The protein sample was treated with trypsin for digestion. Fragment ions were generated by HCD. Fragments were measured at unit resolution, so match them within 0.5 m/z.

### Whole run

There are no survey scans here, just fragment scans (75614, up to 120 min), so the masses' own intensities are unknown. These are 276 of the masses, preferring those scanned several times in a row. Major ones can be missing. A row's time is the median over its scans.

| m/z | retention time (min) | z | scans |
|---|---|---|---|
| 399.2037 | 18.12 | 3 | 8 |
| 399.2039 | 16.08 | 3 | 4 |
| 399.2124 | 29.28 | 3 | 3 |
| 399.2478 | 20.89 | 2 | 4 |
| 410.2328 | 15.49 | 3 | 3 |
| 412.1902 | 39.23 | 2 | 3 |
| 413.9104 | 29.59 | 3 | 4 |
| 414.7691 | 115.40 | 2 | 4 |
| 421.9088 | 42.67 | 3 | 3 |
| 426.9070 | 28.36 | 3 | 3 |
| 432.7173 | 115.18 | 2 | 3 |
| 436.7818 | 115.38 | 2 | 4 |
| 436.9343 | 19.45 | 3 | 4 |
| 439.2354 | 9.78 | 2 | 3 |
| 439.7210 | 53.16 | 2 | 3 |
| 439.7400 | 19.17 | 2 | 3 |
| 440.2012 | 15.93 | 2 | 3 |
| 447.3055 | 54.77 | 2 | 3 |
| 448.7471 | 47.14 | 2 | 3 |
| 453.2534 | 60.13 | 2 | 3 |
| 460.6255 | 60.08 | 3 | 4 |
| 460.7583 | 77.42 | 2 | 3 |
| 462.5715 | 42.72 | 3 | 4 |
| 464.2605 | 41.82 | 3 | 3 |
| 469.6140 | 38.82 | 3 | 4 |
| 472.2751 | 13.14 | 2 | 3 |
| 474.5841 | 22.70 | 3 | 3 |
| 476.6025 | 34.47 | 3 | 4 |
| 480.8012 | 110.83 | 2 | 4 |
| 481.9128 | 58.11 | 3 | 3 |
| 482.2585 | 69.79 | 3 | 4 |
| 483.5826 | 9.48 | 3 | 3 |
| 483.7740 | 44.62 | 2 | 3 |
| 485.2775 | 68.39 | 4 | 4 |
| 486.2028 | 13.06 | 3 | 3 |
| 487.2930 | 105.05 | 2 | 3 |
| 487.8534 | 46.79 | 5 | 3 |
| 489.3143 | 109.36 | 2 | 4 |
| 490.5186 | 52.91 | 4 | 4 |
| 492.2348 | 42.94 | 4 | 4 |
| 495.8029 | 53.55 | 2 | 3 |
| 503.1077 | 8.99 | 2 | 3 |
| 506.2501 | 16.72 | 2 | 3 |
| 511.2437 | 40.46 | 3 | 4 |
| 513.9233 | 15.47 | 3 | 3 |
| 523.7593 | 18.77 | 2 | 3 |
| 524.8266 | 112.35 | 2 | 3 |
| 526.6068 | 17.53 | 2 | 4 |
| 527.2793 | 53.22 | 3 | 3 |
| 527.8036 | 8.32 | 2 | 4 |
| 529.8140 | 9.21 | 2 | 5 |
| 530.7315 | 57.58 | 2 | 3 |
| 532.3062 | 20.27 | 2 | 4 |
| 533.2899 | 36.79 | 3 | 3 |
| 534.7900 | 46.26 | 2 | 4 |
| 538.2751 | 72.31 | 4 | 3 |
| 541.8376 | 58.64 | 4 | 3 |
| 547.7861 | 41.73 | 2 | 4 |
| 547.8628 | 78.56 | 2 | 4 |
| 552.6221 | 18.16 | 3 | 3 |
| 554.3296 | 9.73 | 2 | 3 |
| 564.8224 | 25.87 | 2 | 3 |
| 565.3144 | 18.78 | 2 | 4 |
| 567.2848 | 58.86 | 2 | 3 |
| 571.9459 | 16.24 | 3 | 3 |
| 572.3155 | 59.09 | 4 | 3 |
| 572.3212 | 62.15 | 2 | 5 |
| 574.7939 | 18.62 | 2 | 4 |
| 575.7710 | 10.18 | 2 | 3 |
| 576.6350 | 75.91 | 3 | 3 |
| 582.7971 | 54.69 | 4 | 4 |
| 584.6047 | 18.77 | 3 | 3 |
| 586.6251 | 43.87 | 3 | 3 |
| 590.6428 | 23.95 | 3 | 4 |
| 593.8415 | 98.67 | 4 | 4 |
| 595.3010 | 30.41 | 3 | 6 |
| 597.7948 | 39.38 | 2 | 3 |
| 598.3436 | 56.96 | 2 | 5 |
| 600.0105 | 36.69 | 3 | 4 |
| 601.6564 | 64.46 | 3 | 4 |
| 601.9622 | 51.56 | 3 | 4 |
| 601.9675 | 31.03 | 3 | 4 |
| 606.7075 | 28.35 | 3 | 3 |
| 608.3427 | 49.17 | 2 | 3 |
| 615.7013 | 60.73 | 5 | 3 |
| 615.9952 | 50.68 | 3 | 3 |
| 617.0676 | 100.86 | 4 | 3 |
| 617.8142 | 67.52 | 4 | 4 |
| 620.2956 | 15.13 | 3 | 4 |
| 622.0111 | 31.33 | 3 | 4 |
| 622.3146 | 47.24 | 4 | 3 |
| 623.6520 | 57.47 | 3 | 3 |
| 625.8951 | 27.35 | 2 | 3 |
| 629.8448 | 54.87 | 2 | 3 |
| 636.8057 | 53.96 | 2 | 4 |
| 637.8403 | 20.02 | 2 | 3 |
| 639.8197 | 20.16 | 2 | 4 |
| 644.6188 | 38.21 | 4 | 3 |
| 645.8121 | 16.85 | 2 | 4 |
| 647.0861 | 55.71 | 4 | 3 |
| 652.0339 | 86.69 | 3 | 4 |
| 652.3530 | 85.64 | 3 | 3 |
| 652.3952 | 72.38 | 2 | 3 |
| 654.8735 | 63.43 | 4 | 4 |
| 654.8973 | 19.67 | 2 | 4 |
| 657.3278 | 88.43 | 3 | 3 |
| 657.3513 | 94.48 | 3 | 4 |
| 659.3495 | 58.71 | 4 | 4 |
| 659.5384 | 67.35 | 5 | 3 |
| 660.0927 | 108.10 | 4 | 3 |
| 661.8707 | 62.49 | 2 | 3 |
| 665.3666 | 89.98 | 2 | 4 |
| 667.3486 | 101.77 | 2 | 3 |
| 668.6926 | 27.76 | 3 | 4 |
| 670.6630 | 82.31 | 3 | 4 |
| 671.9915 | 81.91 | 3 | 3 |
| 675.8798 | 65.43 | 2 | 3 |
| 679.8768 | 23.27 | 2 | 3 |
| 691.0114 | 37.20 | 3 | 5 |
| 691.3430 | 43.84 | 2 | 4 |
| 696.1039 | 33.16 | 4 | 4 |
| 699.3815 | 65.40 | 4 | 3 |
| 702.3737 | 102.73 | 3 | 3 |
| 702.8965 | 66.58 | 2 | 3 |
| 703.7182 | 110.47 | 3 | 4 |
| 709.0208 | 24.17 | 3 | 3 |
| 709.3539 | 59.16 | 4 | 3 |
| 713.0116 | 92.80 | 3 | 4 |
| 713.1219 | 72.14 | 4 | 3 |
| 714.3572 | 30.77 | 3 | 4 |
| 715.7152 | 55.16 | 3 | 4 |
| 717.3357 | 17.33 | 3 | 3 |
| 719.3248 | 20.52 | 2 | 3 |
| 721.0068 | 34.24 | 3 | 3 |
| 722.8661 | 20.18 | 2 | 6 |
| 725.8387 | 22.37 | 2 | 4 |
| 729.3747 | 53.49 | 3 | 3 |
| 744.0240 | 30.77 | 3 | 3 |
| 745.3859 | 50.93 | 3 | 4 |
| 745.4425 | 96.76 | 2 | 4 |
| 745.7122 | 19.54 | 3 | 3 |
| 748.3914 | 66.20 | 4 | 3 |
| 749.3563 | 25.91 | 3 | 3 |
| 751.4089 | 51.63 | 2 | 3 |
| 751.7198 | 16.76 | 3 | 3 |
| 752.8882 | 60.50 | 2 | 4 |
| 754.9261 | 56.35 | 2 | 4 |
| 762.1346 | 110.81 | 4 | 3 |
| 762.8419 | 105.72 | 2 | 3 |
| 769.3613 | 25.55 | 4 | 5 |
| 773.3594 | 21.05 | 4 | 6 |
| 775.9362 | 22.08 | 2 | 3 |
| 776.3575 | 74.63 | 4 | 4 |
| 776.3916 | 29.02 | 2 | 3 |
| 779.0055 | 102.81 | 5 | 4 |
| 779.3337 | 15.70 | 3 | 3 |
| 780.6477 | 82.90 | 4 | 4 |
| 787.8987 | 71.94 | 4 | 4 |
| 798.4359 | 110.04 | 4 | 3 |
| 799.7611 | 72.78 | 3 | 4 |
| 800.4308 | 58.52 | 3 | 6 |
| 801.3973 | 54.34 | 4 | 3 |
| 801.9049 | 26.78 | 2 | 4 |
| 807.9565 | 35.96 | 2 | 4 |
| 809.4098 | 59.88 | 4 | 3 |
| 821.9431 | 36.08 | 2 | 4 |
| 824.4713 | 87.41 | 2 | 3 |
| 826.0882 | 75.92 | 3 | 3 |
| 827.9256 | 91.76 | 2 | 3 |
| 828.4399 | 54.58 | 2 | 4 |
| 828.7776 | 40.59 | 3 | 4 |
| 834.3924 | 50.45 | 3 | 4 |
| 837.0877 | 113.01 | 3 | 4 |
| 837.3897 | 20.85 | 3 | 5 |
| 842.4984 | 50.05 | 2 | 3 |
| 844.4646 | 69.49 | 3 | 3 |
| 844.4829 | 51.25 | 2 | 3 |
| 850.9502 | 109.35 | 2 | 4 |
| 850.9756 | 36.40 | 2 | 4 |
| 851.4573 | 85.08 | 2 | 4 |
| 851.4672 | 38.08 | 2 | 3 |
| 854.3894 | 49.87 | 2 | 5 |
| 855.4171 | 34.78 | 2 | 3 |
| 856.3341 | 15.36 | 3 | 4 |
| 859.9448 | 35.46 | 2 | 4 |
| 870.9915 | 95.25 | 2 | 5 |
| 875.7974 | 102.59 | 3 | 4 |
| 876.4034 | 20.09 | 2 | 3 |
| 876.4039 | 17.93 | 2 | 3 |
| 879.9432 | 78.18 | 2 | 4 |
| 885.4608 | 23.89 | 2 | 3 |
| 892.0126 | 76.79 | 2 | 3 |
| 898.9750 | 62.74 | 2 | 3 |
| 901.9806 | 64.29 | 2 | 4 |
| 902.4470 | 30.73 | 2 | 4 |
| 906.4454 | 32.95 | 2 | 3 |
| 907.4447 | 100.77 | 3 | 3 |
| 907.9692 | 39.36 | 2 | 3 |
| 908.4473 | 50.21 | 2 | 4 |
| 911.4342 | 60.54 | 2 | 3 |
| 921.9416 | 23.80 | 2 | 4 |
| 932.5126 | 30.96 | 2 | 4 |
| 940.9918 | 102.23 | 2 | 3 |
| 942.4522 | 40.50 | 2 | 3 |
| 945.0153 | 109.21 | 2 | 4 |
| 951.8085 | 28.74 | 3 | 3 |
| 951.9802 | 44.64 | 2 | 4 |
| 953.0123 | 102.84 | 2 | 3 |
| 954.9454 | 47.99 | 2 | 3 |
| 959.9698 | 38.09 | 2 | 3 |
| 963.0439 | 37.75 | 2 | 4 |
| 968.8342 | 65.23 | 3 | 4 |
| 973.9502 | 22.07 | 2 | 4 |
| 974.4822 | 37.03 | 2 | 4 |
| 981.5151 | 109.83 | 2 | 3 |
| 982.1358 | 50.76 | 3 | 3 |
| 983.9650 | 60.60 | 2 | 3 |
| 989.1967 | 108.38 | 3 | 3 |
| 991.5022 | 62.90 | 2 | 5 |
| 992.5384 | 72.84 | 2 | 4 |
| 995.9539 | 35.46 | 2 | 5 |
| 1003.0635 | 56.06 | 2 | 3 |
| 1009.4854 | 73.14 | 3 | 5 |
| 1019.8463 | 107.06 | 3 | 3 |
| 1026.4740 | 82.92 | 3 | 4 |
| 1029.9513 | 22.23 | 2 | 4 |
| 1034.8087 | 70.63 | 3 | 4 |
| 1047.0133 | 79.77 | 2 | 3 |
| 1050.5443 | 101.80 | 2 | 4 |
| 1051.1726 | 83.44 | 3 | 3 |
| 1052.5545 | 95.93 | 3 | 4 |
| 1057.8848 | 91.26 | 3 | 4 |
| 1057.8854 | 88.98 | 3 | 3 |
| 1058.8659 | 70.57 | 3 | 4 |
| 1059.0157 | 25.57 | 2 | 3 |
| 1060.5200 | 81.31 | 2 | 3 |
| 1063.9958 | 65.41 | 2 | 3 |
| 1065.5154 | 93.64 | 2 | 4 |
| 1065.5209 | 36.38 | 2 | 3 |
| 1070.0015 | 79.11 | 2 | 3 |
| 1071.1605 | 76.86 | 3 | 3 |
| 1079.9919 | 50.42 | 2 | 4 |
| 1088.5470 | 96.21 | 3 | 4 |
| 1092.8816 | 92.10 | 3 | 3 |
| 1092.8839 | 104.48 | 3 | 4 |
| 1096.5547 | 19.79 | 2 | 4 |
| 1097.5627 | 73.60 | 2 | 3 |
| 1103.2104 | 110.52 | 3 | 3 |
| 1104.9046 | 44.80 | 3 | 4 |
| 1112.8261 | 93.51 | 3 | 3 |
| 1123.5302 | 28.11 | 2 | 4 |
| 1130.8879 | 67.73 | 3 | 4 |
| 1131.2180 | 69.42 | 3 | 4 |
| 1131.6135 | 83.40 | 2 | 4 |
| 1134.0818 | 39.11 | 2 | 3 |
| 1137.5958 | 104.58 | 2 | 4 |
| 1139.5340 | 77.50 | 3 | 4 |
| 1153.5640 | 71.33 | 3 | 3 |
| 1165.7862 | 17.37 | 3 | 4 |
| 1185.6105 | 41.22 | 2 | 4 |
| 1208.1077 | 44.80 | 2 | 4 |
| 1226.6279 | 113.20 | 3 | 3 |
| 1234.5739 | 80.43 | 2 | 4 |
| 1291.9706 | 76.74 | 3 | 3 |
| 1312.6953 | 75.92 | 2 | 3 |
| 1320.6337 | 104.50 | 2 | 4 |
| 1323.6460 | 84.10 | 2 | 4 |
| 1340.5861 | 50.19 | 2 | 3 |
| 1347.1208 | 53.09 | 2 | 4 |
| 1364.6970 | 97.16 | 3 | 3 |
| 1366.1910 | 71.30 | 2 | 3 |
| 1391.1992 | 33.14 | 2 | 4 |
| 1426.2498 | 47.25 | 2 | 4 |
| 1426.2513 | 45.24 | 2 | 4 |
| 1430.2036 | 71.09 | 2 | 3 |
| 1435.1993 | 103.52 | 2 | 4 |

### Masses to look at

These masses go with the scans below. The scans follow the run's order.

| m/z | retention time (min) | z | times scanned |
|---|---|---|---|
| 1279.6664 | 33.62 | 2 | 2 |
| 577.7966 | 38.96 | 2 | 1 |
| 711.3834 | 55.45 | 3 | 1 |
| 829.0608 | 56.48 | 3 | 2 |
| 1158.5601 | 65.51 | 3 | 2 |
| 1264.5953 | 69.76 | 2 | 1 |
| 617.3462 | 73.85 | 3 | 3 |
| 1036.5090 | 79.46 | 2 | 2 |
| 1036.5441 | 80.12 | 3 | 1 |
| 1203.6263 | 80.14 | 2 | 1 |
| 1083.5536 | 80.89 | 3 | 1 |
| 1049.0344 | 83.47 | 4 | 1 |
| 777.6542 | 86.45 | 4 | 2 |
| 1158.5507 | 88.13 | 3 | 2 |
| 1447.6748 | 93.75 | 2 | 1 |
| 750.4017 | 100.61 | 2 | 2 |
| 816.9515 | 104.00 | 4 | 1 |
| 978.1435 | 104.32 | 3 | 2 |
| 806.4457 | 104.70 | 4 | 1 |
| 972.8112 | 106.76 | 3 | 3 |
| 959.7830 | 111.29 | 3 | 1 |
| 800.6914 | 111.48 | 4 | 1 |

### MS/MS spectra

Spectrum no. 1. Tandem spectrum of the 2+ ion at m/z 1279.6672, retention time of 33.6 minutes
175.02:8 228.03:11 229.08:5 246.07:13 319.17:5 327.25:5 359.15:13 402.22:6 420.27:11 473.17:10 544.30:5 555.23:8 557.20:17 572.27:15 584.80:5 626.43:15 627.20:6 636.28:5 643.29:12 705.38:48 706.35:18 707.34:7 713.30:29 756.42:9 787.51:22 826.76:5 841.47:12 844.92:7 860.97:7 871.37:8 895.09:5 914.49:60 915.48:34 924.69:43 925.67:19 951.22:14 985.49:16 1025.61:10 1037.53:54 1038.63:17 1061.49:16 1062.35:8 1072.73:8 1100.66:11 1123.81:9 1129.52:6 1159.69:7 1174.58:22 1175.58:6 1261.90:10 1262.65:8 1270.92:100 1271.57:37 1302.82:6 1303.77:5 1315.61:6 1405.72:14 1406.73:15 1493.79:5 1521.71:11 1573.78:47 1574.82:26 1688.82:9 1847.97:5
Peak labels: precursor-H2O 2+ 1270.92, b17-H2O 2+ 914.49, y10 1037.53, y15 1573.78, precursor-NH3 2+ 1271.57, y7 713.30, y15 iso1 1574.82, y11 1174.58, y15 2+ 787.51, y5 557.20, y10 iso1 1038.63, b9 985.49, b5 572.27, b2 246.07, b3 359.15, y8 841.47, b6 643.29, y21 2+ 1100.66, b14 1521.71, b2-H2O 228.03, y4 420.27, b4 473.17, y16 1688.82, b7 756.42, y1 175.02, b5-NH3 555.23, y16 2+ 844.92, y11 iso1 1175.58, y12 1302.82, y4-H2O 402.22, y12 iso1 1303.77, a14 1493.79, y3 319.17, a5 544.30
ID: NMINVALNN[Deamidated]GTLQHPVKGVHTGSR
Match probability: 0.99

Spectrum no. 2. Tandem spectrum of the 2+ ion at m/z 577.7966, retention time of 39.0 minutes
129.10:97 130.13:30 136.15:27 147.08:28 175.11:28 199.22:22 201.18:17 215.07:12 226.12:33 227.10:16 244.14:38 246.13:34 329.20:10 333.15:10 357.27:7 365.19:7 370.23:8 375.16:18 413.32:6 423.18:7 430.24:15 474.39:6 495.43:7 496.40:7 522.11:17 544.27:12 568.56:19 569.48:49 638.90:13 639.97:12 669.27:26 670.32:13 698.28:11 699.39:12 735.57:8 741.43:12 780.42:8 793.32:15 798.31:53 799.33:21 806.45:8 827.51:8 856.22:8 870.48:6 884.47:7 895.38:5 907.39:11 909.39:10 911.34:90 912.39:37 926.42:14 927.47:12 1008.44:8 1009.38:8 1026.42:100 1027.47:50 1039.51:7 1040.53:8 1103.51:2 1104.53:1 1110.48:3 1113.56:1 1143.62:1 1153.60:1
Peak labels: y8 1026.42, y7 911.34, y6 798.31, y8 iso1 1027.47, b2 244.14, y7 iso1 912.39, y2 246.13, b2-H2O 226.12, y1 175.11, y5 669.27, y6 iso1 799.33, precursor-H2O 2+ 568.56, y3 375.16, y4 522.11, y5 iso1 670.32, a3 329.20, b7 909.39, y8-NH3 1009.38, y8-H2O 1008.44, b6 780.42
ID: KN[Deamidated]IEFFEAR
Match probability: 0.99

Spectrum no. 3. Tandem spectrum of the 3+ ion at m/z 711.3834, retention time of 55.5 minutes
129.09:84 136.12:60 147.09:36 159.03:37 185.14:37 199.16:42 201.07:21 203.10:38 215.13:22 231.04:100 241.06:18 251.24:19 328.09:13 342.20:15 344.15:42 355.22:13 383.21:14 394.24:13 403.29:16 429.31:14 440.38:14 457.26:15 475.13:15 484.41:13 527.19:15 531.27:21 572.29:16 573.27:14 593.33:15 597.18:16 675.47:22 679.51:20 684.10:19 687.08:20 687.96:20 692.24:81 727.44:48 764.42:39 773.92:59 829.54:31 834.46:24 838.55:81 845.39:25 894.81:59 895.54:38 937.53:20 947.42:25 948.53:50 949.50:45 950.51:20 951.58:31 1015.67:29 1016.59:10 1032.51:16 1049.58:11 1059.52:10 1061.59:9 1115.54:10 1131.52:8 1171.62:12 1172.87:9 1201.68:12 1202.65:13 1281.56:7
Peak labels: b2 231.04, y1-H2O 129.09, y16 2+ 838.55, y17 2+ 894.81, y15 2+ 773.92, b3 344.15, a2 203.10, y1 147.09, y18 2+ 951.58, y10 1015.67, y8 845.39, y6 675.47, y17 3+ 597.18, b4 457.26, y12 1201.68, y10 iso1 1016.59
ID: TEIIEESEGEVAGIKSVTIK
Match probability: 0.99

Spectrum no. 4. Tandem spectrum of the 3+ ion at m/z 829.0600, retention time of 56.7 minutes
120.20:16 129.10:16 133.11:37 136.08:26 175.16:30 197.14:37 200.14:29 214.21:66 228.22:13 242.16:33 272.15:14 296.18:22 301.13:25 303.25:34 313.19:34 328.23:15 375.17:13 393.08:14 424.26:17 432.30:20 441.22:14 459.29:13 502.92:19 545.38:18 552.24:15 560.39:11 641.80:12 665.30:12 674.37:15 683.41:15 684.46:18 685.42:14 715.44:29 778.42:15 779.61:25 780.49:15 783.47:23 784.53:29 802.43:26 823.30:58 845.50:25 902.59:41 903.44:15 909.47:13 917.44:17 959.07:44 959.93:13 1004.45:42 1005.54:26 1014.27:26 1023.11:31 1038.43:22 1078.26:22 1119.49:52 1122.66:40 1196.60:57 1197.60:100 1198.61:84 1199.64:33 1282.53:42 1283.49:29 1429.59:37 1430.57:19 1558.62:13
Peak labels: a2 214.21, precursor-H2O 3+ 823.30, y9 1119.49, y15 2+ 959.07, y10 1282.53, y8 1004.45, y14 2+ 902.59, y18 2+ 1122.66, y11 1429.59, y2 303.25, b3 313.19, b2 242.16, y16 2+ 1023.11, y1 175.16, y11 2+ 715.44, y10 iso1 1283.49, y6 802.43, imm(Y) 136.08, y8 iso1 1005.54, y13 2+ 845.50, b3-NH3 296.18, b9-H2O 1038.43, y3 432.30, y8 2+ 502.92, y11 iso1 1430.57, y4 545.38, b4-NH3 424.26, y7 917.44, imm(F) 120.20, y5 674.37, b5-NH3 552.24, b7-H2O 778.42, b4 441.22, y12 1558.62, y7 2+ 459.29, b8-H2O 909.47, b6-NH3 665.30, y10 2+ 641.80, y9 2+ 560.39
ID: QLAQQLNMEFYDSDQEIEKR
Match probability: 0.99

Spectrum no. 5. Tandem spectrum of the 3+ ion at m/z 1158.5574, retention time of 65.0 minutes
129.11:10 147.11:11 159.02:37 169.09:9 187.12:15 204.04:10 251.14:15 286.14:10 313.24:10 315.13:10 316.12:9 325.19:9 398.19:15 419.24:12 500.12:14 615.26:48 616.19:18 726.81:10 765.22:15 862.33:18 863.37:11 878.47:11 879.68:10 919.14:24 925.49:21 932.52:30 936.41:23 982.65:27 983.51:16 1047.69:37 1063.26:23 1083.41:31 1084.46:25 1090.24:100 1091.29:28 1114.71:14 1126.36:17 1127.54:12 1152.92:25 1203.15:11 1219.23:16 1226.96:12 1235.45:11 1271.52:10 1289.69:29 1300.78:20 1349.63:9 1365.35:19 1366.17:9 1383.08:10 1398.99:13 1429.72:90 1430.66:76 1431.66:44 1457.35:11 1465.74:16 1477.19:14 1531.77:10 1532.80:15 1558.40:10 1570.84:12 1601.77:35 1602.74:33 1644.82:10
Peak labels: no ion series assigned
ID: unidentified

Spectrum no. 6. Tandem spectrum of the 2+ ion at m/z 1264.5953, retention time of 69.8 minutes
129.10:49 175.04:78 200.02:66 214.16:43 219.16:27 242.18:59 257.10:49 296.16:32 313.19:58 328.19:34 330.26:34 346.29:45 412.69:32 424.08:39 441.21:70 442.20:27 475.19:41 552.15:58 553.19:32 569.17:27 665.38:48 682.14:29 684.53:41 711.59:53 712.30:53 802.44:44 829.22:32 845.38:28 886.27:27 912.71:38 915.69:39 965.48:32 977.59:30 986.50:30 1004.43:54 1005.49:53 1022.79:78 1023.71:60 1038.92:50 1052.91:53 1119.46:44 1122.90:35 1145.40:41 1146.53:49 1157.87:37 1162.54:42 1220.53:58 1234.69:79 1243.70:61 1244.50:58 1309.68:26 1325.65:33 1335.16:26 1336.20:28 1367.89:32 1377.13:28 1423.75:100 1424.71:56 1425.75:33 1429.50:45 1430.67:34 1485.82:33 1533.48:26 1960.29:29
Against scan 4, this peptide measures about 43.02 Da heavier. The peaks in common include that scan's b2, b3, b4 and y1. Shifted by that mass: scan 4's y2 to 346.29, y3 to 475.19, y6 to 845.38, y9 to 1162.54, y10 to 1325.65.
Peak labels: y1 175.04, b4 441.21, b2 242.18, b3 313.19, b6-NH3 665.38, y2 346.29, a2 214.16, y9 1162.54, y3 475.19, y2-H2O 328.19, y10 1325.65, b3-NH3 296.16, y6 845.38, b5 569.17, b4 iso1 442.20
ID: QLAQQLNMEFYDSDQEIEK[Carbamyl]R
Match probability: 0.85

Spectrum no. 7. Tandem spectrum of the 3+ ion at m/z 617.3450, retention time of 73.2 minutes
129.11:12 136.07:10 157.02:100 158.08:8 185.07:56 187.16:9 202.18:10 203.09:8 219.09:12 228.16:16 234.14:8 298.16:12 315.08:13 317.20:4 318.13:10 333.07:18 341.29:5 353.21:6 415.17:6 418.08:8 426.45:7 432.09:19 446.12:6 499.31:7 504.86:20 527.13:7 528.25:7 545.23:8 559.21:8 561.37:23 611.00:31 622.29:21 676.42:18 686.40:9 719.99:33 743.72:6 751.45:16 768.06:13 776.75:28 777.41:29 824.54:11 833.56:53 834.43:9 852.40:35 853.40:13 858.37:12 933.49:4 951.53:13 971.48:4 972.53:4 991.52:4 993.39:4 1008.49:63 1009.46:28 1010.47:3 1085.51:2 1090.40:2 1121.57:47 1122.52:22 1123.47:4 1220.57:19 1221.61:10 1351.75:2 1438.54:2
Peak labels: no ion series assigned
ID: unidentified

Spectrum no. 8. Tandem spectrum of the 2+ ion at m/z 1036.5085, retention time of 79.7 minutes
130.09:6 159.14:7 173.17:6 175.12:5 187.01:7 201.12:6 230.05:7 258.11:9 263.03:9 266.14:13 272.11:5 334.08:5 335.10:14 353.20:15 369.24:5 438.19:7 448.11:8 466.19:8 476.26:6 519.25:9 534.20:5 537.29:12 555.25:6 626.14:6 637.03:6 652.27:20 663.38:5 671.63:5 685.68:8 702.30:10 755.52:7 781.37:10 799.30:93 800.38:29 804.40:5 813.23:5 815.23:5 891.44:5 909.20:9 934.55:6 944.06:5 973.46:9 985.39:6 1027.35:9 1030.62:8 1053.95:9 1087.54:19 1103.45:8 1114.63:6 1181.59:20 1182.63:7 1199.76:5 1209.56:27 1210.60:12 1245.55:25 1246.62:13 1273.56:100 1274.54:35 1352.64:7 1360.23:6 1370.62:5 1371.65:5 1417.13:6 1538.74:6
Peak labels: b11 1273.56, y8 799.30, b11 iso1 1274.54, y8 iso1 800.38, a11 1245.55, b10 1087.54, b4-H2O 353.20, y8-H2O 781.37, y7 702.30, precursor-H2O 2+ 1027.35, b9 973.46, y2 263.03, b3 258.11, imm(W) 159.14, b12-H2O 1352.64, a3 230.05, y9 985.39, y1-H2O 130.09, b14 1538.74, b12 iso1 1371.65, y3 334.08, b12 1370.62, y5 534.20
ID: GLSLGM[Oxidation]RLENWPPASIADE
Match probability: 0.99

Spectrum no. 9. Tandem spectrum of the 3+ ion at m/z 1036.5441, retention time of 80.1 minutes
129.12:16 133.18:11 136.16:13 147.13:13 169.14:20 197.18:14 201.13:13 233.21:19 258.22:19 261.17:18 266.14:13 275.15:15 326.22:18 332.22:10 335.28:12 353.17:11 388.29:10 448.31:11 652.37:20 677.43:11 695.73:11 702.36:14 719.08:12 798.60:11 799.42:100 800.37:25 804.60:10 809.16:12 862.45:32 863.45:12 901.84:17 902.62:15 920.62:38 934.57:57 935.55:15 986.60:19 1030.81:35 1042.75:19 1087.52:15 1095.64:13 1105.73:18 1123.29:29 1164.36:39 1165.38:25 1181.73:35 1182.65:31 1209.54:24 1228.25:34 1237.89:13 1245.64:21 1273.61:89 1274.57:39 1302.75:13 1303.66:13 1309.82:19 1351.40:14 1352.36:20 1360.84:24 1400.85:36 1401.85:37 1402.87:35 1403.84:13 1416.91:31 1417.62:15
Peak labels: b20 2+ 1164.36, b21 2+ 1228.25, b7 862.45, b24 2+ 1416.91, y19 2+ 1123.29, y5 652.37, y2-NH3 258.22, b22 2+ or y22-H2O 2+ 1309.82, b17 2+ 1042.75, b19-H2O 2+ 1105.73, y1-H2O 129.12, y2 275.15, b23-H2O 2+ 1351.40, imm(Y) 136.16, b2 201.13, y1 147.13, b7 iso1 863.45, b13 2+ 809.16, b17 3+ or b11 2+ 695.73, y3 388.29
ID: SLNRIYDQMLRPEWPALGSVQYTIQK isolated at M+1
Match probability: 0.90

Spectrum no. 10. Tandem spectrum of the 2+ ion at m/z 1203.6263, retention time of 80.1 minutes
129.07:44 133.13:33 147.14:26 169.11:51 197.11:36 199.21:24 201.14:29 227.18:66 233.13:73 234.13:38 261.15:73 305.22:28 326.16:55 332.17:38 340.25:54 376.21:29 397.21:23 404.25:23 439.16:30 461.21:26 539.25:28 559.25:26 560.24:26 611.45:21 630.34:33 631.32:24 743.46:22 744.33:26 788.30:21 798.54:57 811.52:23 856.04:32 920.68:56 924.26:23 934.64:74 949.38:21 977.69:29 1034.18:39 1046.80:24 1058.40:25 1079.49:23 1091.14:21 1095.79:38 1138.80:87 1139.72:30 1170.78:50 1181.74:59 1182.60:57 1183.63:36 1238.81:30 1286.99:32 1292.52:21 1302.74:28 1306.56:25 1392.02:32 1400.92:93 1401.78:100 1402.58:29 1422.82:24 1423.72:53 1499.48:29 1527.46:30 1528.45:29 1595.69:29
Peak labels: b19 2+ 934.64, b2 227.18, y16 2+ 798.54, b3 340.25, y14 1423.72, y1-H2O 129.07, y21 2+ 1034.18, y17 2+ 856.04, y20 2+ 977.69, y16 1595.69, y4 376.21, y5 539.25, y3 305.22, y1 147.14, a2 199.21, b8 811.52, y19 2+ 949.38
ID: ILIIGSVN[Deamidated]GDRMPVAGMAAYAASK
Match probability: 0.98

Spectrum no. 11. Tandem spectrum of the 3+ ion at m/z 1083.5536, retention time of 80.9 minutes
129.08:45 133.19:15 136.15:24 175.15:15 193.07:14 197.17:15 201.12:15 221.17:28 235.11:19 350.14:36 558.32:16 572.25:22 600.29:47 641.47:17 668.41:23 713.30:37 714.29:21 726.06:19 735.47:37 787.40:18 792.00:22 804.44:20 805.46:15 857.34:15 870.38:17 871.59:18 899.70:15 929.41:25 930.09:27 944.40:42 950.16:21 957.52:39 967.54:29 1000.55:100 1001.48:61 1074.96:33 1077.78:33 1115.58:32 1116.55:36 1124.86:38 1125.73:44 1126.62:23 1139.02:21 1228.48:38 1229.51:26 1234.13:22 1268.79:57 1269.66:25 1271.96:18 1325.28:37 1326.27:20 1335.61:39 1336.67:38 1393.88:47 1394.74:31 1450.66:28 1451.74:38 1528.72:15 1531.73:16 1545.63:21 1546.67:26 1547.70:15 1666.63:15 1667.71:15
Peak labels: y9 1000.55, y9 iso1 1001.48, y23 2+ 1268.79, b5 600.29, y25 2+ 1393.88, y1-H2O 129.08, b17 2+ 957.52, y12 1335.61, b13-H2O 1451.74, b11 1228.48, b20 2+ 1124.86, y12 iso1 1336.67, b13 2+ 735.47, b6 713.30, y24 2+ 1325.28, b3 350.14, precursor-H2O 3+ 1077.78, y10 1115.58, y26 3+ 967.54, b2 221.17, y13 1450.66, b11 iso1 1229.51, imm(Y) 136.15, y12 2+ or y18-H2O 3+ 668.41, b14 2+ 792.00, a5 572.25, b6 iso1 714.29, y7 804.44, y13 2+ 726.06, y7-NH3 787.40, b23 3+ 870.38, y6 641.47, b10 2+ or y10 2+ 558.32, y15 1666.63, y15 iso1 1667.71, a2 193.07
ID: GYEIHISDEALKLLSEN[Deamidated]GYDPVYGARPLK
Match probability: 0.98

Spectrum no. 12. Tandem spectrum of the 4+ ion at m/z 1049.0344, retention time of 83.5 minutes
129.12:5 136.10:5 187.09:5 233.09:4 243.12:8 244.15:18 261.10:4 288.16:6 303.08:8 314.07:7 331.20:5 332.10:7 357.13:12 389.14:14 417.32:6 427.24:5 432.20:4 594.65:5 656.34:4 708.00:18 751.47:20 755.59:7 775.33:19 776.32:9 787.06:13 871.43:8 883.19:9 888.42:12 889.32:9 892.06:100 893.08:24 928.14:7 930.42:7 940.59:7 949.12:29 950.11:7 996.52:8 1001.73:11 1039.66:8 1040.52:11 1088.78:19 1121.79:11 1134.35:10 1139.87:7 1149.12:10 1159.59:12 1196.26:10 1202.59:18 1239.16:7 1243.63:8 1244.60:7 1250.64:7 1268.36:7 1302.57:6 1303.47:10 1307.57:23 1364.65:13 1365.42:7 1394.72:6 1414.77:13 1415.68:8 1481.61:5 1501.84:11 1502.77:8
Peak labels: y24 3+ or y17 2+ 892.06, y18 2+ 949.12, y14 2+ 751.47, y7 775.33, y29 3+ 1088.78, y13 2+ or y20-H2O 3+ 708.00, y13 1414.77, y15 2+ 787.06, y31 3+ 1159.59, b4-H2O 357.13, y8 888.42, y14 1501.84, y30 3+ 1121.79, y9 1001.73, y21 2+ 1134.35, b21 2+ 1149.12, y7 iso1 776.32, y28 3+ 1039.66, y2 303.08, y8-NH3 871.43, y13 iso1 1415.68, b10 930.42, b3 288.16, y25 2+ 1394.72, imm(Y) 136.10, b2 187.09, y3 432.20
ID: ADTSSQGALVFLSKDYEIENQNPLASPTNTLLGSAKEQR
Match probability: 0.99

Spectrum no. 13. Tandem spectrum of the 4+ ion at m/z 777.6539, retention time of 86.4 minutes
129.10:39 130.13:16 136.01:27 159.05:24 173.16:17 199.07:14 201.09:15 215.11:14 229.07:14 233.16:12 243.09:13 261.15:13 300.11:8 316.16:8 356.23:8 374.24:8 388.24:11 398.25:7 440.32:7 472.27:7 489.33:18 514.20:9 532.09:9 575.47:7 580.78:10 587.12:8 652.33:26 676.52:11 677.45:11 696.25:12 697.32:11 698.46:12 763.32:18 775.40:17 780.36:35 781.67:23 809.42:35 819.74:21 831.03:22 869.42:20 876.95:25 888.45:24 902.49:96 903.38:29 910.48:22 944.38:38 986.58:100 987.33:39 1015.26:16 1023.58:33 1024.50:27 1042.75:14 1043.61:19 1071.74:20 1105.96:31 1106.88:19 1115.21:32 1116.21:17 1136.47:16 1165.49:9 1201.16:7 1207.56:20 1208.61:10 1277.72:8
Peak labels: b16 2+ 986.58, b14 2+ 902.49, y1-H2O 129.10, y6 780.36, b13 2+ 809.42, y9 1023.58, b19 2+ 1115.21, b19-H2O 2+ 1105.96, imm(Y) 136.01, y9 iso1 1024.50, y5 652.33, imm(W) 159.05, b21 3+ 819.74, b18 2+ 1071.74, y11 1207.56, y6-NH3 763.32, y4 489.33, a2 173.16, y10 1136.47, b2 201.09, y3 388.24, y11 iso1 1208.61, b3 316.16, y7 2+ 440.32
ID: SLN[Deamidated]RIYDQMLRPEWPALGSVQYTIQK
Match probability: 0.85
Next best: SLNRIYDQ[Deamidated]MLRPEWPALGSVQYTIQK, probability 0.10
The fragments leave the site open.

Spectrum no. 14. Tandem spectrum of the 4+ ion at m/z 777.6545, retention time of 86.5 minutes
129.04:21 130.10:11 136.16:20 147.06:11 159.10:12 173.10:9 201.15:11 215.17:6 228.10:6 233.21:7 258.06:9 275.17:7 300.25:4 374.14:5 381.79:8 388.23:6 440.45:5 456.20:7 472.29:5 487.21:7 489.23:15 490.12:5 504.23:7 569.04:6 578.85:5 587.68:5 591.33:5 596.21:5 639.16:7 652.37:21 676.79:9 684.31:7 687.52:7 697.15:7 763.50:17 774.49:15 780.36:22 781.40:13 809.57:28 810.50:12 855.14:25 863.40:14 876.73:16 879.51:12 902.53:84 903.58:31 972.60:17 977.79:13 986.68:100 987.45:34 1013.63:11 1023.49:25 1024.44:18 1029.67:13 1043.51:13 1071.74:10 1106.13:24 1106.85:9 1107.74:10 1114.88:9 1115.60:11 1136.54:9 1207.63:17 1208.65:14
Same precursor as scan 13 and at about the same time. Recurring here: scan 13's y3, y4, y5, y6, y7 2+, y9, y10 and y11.
Peak labels: b16 2+ 986.68, b14 2+ 902.53, b13 2+ 809.57, y9 1023.49, b19-H2O 2+ 1106.13, y6 780.36, y1-H2O 129.04, y5 652.37, imm(Y) 136.16, y9 iso1 1024.44, y11 1207.63, y4 489.23, y11 iso1 1208.65, b7 863.40, b17 2+ 1043.51, y6 iso1 781.40, y7 879.51, imm(W) 159.10, b2 201.15, y1 147.06, b18 2+ 1071.74, y10 1136.54, a2 173.10, y2-NH3 258.06, y2 275.17, y3 388.23, y7 2+ 440.45, y4 iso1 490.12
ID: SLN[Deamidated]RIYDQMLRPEWPALGSVQYTIQK
Match probability: 0.85

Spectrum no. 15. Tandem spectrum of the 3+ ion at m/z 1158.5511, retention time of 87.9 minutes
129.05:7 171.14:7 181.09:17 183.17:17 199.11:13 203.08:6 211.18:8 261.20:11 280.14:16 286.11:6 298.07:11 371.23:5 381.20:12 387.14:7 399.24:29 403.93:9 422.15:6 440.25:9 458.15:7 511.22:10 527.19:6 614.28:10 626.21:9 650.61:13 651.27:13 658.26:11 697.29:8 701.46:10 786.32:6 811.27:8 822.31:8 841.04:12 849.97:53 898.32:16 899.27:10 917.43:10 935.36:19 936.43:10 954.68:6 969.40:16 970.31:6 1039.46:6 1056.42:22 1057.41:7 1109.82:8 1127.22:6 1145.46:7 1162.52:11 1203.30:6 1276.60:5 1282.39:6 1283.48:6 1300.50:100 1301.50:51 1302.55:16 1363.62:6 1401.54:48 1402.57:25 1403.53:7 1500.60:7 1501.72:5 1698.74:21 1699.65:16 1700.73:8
Peak labels: y12 1300.50, y16 2+ 849.97, y12 iso1 1301.50, y13 1401.54, y13 iso1 1402.57, y10 1056.42, y16 1698.74, b9 935.36, y8 898.32, y16 iso1 1699.65, y9 969.40, y12 2+ 651.27, y16-H2O 2+ 841.04, y2 261.20, b11 1162.52, y13 2+ 701.46, y4 511.22, y8 iso1 899.27, b9 iso1 936.43, b9-H2O 917.43, y5 626.21, b8 822.31, y6 697.29, y7 811.27, b5-H2O 458.15, y14 1500.60, b4-H2O 387.14, b11-NH3 1145.46, y1-H2O 129.05, y10 iso1 1057.41, y10-NH3 1039.46, y12-NH3 1283.48, y9 iso1 970.31, b3-H2O 286.11, b13 1363.62, b2 203.08, b22-H2O 2+ 1127.22, b12 1276.60, y14 iso1 1501.72
ID: TTTTASMQINLNSSDPLPTVTPFSASNADSYNK
Match probability: 0.99

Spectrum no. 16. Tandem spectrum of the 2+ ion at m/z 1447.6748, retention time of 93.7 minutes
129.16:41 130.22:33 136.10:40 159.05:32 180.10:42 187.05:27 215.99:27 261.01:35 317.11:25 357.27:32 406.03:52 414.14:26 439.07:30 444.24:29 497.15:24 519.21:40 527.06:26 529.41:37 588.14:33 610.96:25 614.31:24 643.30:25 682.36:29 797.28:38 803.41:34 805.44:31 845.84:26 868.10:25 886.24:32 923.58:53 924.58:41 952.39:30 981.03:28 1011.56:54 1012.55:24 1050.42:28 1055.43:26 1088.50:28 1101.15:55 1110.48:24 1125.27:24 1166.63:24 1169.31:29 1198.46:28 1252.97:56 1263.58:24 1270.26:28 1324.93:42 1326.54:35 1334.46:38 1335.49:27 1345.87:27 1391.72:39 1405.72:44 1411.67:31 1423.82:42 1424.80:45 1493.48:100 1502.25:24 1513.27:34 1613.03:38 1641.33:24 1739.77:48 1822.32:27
Peak labels: y23 2+ 1252.97, y9 1011.56, y13 iso1 1424.80, y13 1423.82, y1-H2O 129.16, b4 519.21, imm(Y) 136.10, y7 797.28, b2 261.01, y6 682.36, y20 2+ 1088.50, b9-H2O 1050.42, b11 1270.26, y2-H2O 215.99, b5-H2O 614.31, y9 iso1 1012.55
ID: LM[Oxidation]EEISYDASDLSGQNITIDADYVSK isolated at M+1
Match probability: 0.85
Next best: LM[Oxidation]EEISYDASDLSGQN[Deamidated]ITIDADYVSK, probability 0.05
The 1 Da shift has two readings: isotope or deamidation.

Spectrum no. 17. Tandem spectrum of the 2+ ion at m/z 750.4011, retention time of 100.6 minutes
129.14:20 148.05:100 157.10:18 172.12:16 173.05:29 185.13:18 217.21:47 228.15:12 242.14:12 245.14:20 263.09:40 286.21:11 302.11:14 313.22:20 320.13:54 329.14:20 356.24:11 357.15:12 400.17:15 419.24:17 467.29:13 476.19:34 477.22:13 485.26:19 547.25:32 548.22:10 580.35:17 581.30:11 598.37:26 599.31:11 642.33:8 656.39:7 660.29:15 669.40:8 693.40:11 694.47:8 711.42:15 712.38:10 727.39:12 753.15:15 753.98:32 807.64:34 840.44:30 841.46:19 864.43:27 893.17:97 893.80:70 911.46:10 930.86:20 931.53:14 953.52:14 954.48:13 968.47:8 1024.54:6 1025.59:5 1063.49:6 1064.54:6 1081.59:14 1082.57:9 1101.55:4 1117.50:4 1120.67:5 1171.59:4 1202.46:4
Peak labels: y1 148.05, y3 320.13, y2 263.09, y5 476.19, y6 547.25, b8 840.44, b6 598.37, a4 329.14, y2-H2O 245.14, b5 485.26, b8 iso1 841.46, a2 157.10, b2 185.13, b6-H2O 580.35, y4 419.24, b7 711.42, y7 660.29, y3-H2O 302.11, b11 1081.59, b9 953.52, y5 iso1 477.22, b5-H2O 467.29, b4 357.15, b6 iso1 599.31, b3 286.21, b7-H2O 693.40, y6 iso1 548.22, b11 iso1 1082.57, y7-H2O 642.33, b10 1024.54, b11-NH3 1064.54, b11-H2O 1063.49, b10 iso1 1025.59
ID: LATAQLLEIAGVGDE
Match probability: 0.99

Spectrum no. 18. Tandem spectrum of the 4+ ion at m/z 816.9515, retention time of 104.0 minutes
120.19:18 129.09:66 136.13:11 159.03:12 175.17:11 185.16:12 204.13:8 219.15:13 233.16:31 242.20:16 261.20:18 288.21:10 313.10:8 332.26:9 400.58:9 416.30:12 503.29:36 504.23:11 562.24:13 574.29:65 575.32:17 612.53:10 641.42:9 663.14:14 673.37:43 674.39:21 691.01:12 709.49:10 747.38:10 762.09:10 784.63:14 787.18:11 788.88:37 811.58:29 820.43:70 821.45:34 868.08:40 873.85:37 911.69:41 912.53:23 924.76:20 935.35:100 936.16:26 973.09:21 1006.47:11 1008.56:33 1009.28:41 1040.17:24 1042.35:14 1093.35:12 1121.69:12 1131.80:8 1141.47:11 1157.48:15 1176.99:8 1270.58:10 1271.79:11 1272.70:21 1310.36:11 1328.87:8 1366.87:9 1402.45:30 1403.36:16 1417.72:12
Peak labels: y1-H2O 129.09, b16 2+ 868.08, y28 3+ 1008.56, b15 2+ 811.58, b17 2+ 924.76, imm(F) 120.19, b2 242.20, y11 1157.48, y7 663.14, y10 1042.35, y6 562.24, y13 1417.72, y12 1270.58, y13 2+ 709.49, b14 2+ 762.09, y4 332.26, y2 204.13, b21 2+ 1176.99
ID: LKGVLNDLAK[Acetyl]QEGNVILFIDELHTMVGAGK
Match probability: 0.65
Next best: LK[Acetyl]GVLNDLAKQEGNVILFIDELHTMVGAGK, probability 0.05
The fragments leave the site open.

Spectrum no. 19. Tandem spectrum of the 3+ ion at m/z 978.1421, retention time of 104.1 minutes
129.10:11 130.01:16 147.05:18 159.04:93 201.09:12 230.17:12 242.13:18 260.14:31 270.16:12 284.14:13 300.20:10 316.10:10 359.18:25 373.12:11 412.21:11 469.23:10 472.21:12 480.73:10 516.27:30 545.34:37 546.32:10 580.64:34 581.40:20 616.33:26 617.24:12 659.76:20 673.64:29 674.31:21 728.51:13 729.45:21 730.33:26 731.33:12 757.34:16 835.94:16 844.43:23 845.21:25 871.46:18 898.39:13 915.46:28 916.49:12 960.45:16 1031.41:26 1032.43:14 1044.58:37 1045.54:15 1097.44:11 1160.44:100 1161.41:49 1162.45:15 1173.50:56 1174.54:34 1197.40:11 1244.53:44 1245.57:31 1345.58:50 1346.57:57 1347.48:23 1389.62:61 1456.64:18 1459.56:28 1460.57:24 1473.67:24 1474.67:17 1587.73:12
Peak labels: b11 1160.44, imm(W) 159.04, b12 1346.57, y10 1173.50, y12 1345.58, b11 iso1 1161.41, y11 1244.53, y4 545.34, y9 1044.58, b11 2+ 580.64, y10 iso1 1174.54, y2 260.14, y11 iso1 1245.57, b10 2+ 516.27, b12 2+ or y12 2+ 673.64, y8 915.46, b13 1459.56, y5 616.33, b10 1031.41, b13 2+ 730.33, b15 2+ 845.21, y3 359.18, b13 iso1 1460.57, y13 1473.67, y7 844.43, b12 iso1 1347.48, y6 729.45, b6 674.31, y1 147.05, b16-H2O 2+ or b8-H2O 871.46, y13-NH3 1456.64, y2-H2O 242.13, y13 iso1 1474.67, b9 960.45, b15-H2O 2+ 835.94, y1-NH3 130.01, y9 iso1 1045.54, b10 iso1 1032.43, y13-H2O 2+ 728.51, y8-NH3 898.39, b14 1587.73, y8 iso1 916.49, y1-H2O 129.10, y4 iso1 546.32, b9 2+ 480.73
ID: M[Oxidation]DPTRGQSAAEWLQTAEEADIAWVLK
Match probability: 0.99

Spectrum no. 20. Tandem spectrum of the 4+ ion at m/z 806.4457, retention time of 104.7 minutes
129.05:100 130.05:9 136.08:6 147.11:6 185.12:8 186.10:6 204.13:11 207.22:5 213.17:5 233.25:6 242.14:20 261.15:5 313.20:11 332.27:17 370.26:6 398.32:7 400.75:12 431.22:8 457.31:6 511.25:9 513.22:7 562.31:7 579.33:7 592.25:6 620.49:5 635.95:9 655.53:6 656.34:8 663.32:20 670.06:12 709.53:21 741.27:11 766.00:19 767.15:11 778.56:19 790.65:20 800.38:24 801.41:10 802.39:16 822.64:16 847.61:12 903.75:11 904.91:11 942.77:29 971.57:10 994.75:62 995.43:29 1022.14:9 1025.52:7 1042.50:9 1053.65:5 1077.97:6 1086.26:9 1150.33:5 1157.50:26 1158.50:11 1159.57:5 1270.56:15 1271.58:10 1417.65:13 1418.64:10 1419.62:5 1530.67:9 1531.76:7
Peak labels: y1-H2O 129.05, y28 3+ 994.75, y26 3+ 942.77, y11 1157.50, y8 800.38, y13 2+ 709.53, b15 2+ 790.65, y7 663.32, b2 242.14, y14 2+ 766.00, y4 or y7 2+ 332.27, y15 2+ 822.64, y12 1270.56, y13 1417.65, y8 2+ 400.75, b6 2+ 313.20, y11 iso1 1158.50, y2 204.13, b17 2+ 903.75, y13 iso1 1418.64, y8 iso1 801.41, y12 iso1 1271.58, y12 2+ 635.95, y20 2+ 1086.26, y14 1530.67, y19 2+ 1022.14, y10 1042.50, b5 511.25, y5 431.22, y10-NH3 1025.52, b4 398.32, y14 iso1 1531.76, y11 2+ 579.33, y6 562.31, a4 370.26, y1 147.11, b12 2+ 655.53, y9 2+ 457.31, y21 2+ 1150.33
ID: LKGVLNDLAKQEGNVILFIDELHTMVGAGK
Match probability: 0.99

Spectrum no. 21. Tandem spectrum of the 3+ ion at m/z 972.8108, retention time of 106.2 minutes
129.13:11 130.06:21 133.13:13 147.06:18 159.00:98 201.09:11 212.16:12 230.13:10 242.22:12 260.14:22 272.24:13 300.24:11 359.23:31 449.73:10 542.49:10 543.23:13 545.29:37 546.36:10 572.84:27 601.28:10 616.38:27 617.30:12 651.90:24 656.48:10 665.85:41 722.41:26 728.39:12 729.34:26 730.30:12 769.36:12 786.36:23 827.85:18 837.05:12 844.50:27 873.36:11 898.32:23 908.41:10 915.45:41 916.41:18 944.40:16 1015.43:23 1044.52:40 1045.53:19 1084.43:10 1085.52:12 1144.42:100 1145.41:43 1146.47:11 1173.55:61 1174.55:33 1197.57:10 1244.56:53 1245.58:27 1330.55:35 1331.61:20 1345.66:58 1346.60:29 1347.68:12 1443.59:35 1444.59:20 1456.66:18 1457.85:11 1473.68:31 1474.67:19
Against scan 19, the neutral mass is about 15.99 Da lighter. The peaks in common include that scan's y6, y7, y8, y9, y10, y11, y12 and y13. Shifted by that mass, divided by the ion's charge: that scan's b9 to 944.40, b10 to 1015.43, b11 to 1144.42, b11 2+ to 572.84, b12 to 1330.55.
Peak labels: b11 1144.42, imm(W) 159.00, y10 1173.55, y12 1345.66, y11 1244.56, b11 iso1 1145.41, y8 915.45, b12 2+ 665.85, y9 1044.52, y4 545.29, b13 1443.59, b12 1330.55, y10 iso1 1174.55, y3 359.23, y13 1473.68, y12 iso1 1346.60, y7 844.50, b11 2+ 572.84, y5 616.38, y11 iso1 1245.58, y6 729.34, b13 2+ 722.41, b10 1015.43, b7 or b14 2+ 786.36, y2 260.14, y1-NH3 130.06, b13 iso1 1444.59, b12 iso1 1331.61, y13 iso1 1474.67, y9 iso1 1045.53, b15-H2O 2+ 827.85, y13-NH3 1456.66, y1 147.06, b9 944.40, b15 2+ 837.05, b20-H2O 2+ 1085.52, y6 iso1 730.30, y13-H2O 2+ 728.39, y2-H2O 242.22, y5 iso1 617.30, b7-NH3 769.36, y1-H2O 129.13, b8 873.36, y13-NH3 iso1 1457.85, y4 iso1 546.36, b5 601.28
ID: MDPTRGQSAAEWLQTAEEADIAWVLK
Match probability: 0.99

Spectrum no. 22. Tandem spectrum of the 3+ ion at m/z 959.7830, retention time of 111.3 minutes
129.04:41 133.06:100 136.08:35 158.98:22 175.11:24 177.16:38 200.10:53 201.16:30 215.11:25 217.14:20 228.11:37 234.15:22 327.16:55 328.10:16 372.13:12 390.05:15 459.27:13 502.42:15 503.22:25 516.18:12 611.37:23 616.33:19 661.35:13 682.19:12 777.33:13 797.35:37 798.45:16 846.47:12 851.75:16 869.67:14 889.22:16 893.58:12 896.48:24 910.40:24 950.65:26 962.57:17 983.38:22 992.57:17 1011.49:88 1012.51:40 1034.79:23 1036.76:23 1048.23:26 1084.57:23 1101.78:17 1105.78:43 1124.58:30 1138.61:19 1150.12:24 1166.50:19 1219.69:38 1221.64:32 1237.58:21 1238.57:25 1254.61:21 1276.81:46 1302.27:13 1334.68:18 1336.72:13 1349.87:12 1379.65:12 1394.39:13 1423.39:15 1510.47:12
Peak labels: y9 1011.49, y1-H2O 129.04, y9 iso1 1012.51, y7 797.35, imm(Y) 136.08, y11-NH3 1221.64, y10 1124.58, b4 503.22, y11 1238.57, y8 910.40, y5 611.37, y2 234.15, b11 1254.61, a2 or y2-NH3 217.14, b5 616.33, y7 iso1 798.45, y6 682.19
ID: LMEEISYDASDLSGQNITIDADYVSK
Match probability: 0.99

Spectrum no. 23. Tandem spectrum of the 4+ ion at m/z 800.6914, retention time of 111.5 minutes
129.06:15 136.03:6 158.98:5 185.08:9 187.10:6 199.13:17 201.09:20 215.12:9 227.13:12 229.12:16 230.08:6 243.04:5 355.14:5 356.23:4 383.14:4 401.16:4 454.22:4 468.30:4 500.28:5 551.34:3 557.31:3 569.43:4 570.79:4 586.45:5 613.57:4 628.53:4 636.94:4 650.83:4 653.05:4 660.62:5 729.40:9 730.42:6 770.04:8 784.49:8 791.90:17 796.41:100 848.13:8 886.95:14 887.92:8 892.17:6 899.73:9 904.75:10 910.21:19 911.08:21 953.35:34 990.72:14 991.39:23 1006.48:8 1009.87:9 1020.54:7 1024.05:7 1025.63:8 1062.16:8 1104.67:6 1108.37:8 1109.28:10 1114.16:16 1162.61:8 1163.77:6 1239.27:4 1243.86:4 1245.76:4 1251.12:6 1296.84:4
Peak labels: no ion series assigned
ID: no confident match

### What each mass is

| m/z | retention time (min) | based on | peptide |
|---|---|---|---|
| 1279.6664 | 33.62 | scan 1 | NMINVALNN[Deamidated]GTLQHPVKGVHTGSR |
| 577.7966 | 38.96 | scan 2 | KN[Deamidated]IEFFEAR |
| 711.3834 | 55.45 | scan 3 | TEIIEESEGEVAGIKSVTIK |
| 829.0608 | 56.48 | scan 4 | QLAQQLNMEFYDSDQEIEKR |
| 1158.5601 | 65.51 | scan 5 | unknown |
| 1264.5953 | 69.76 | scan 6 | QLAQQLNMEFYDSDQEIEK[Carbamyl]R |
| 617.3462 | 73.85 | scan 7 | unknown |
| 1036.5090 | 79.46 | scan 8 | GLSLGM[Oxidation]RLENWPPASIADE |
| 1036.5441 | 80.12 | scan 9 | SLNRIYDQMLRPEWPALGSVQYTIQK isolated at M+1 |
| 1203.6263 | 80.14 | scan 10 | ILIIGSVN[Deamidated]GDRMPVAGMAAYAASK |
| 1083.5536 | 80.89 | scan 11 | GYEIHISDEALKLLSEN[Deamidated]GYDPVYGARPLK |
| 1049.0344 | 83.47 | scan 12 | ADTSSQGALVFLSKDYEIENQNPLASPTNTLLGSAKEQR |
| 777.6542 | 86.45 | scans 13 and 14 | SLN[Deamidated]RIYDQMLRPEWPALGSVQYTIQK |
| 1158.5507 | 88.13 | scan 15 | TTTTASMQINLNSSDPLPTVTPFSASNADSYNK |
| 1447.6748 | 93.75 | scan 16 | LM[Oxidation]EEISYDASDLSGQNITIDADYVSK isolated at M+1 |
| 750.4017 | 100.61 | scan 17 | LATAQLLEIAGVGDE |
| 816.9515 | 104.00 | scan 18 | LKGVLNDLAK[Acetyl]QEGNVILFIDELHTMVGAGK (uncertain) |
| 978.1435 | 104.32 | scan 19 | M[Oxidation]DPTRGQSAAEWLQTAEEADIAWVLK |
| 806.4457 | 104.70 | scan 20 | LKGVLNDLAKQEGNVILFIDELHTMVGAGK |
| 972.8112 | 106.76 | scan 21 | MDPTRGQSAAEWLQTAEEADIAWVLK |
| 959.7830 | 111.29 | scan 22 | LMEEISYDASDLSGQNITIDADYVSK |
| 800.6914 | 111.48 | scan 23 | unknown |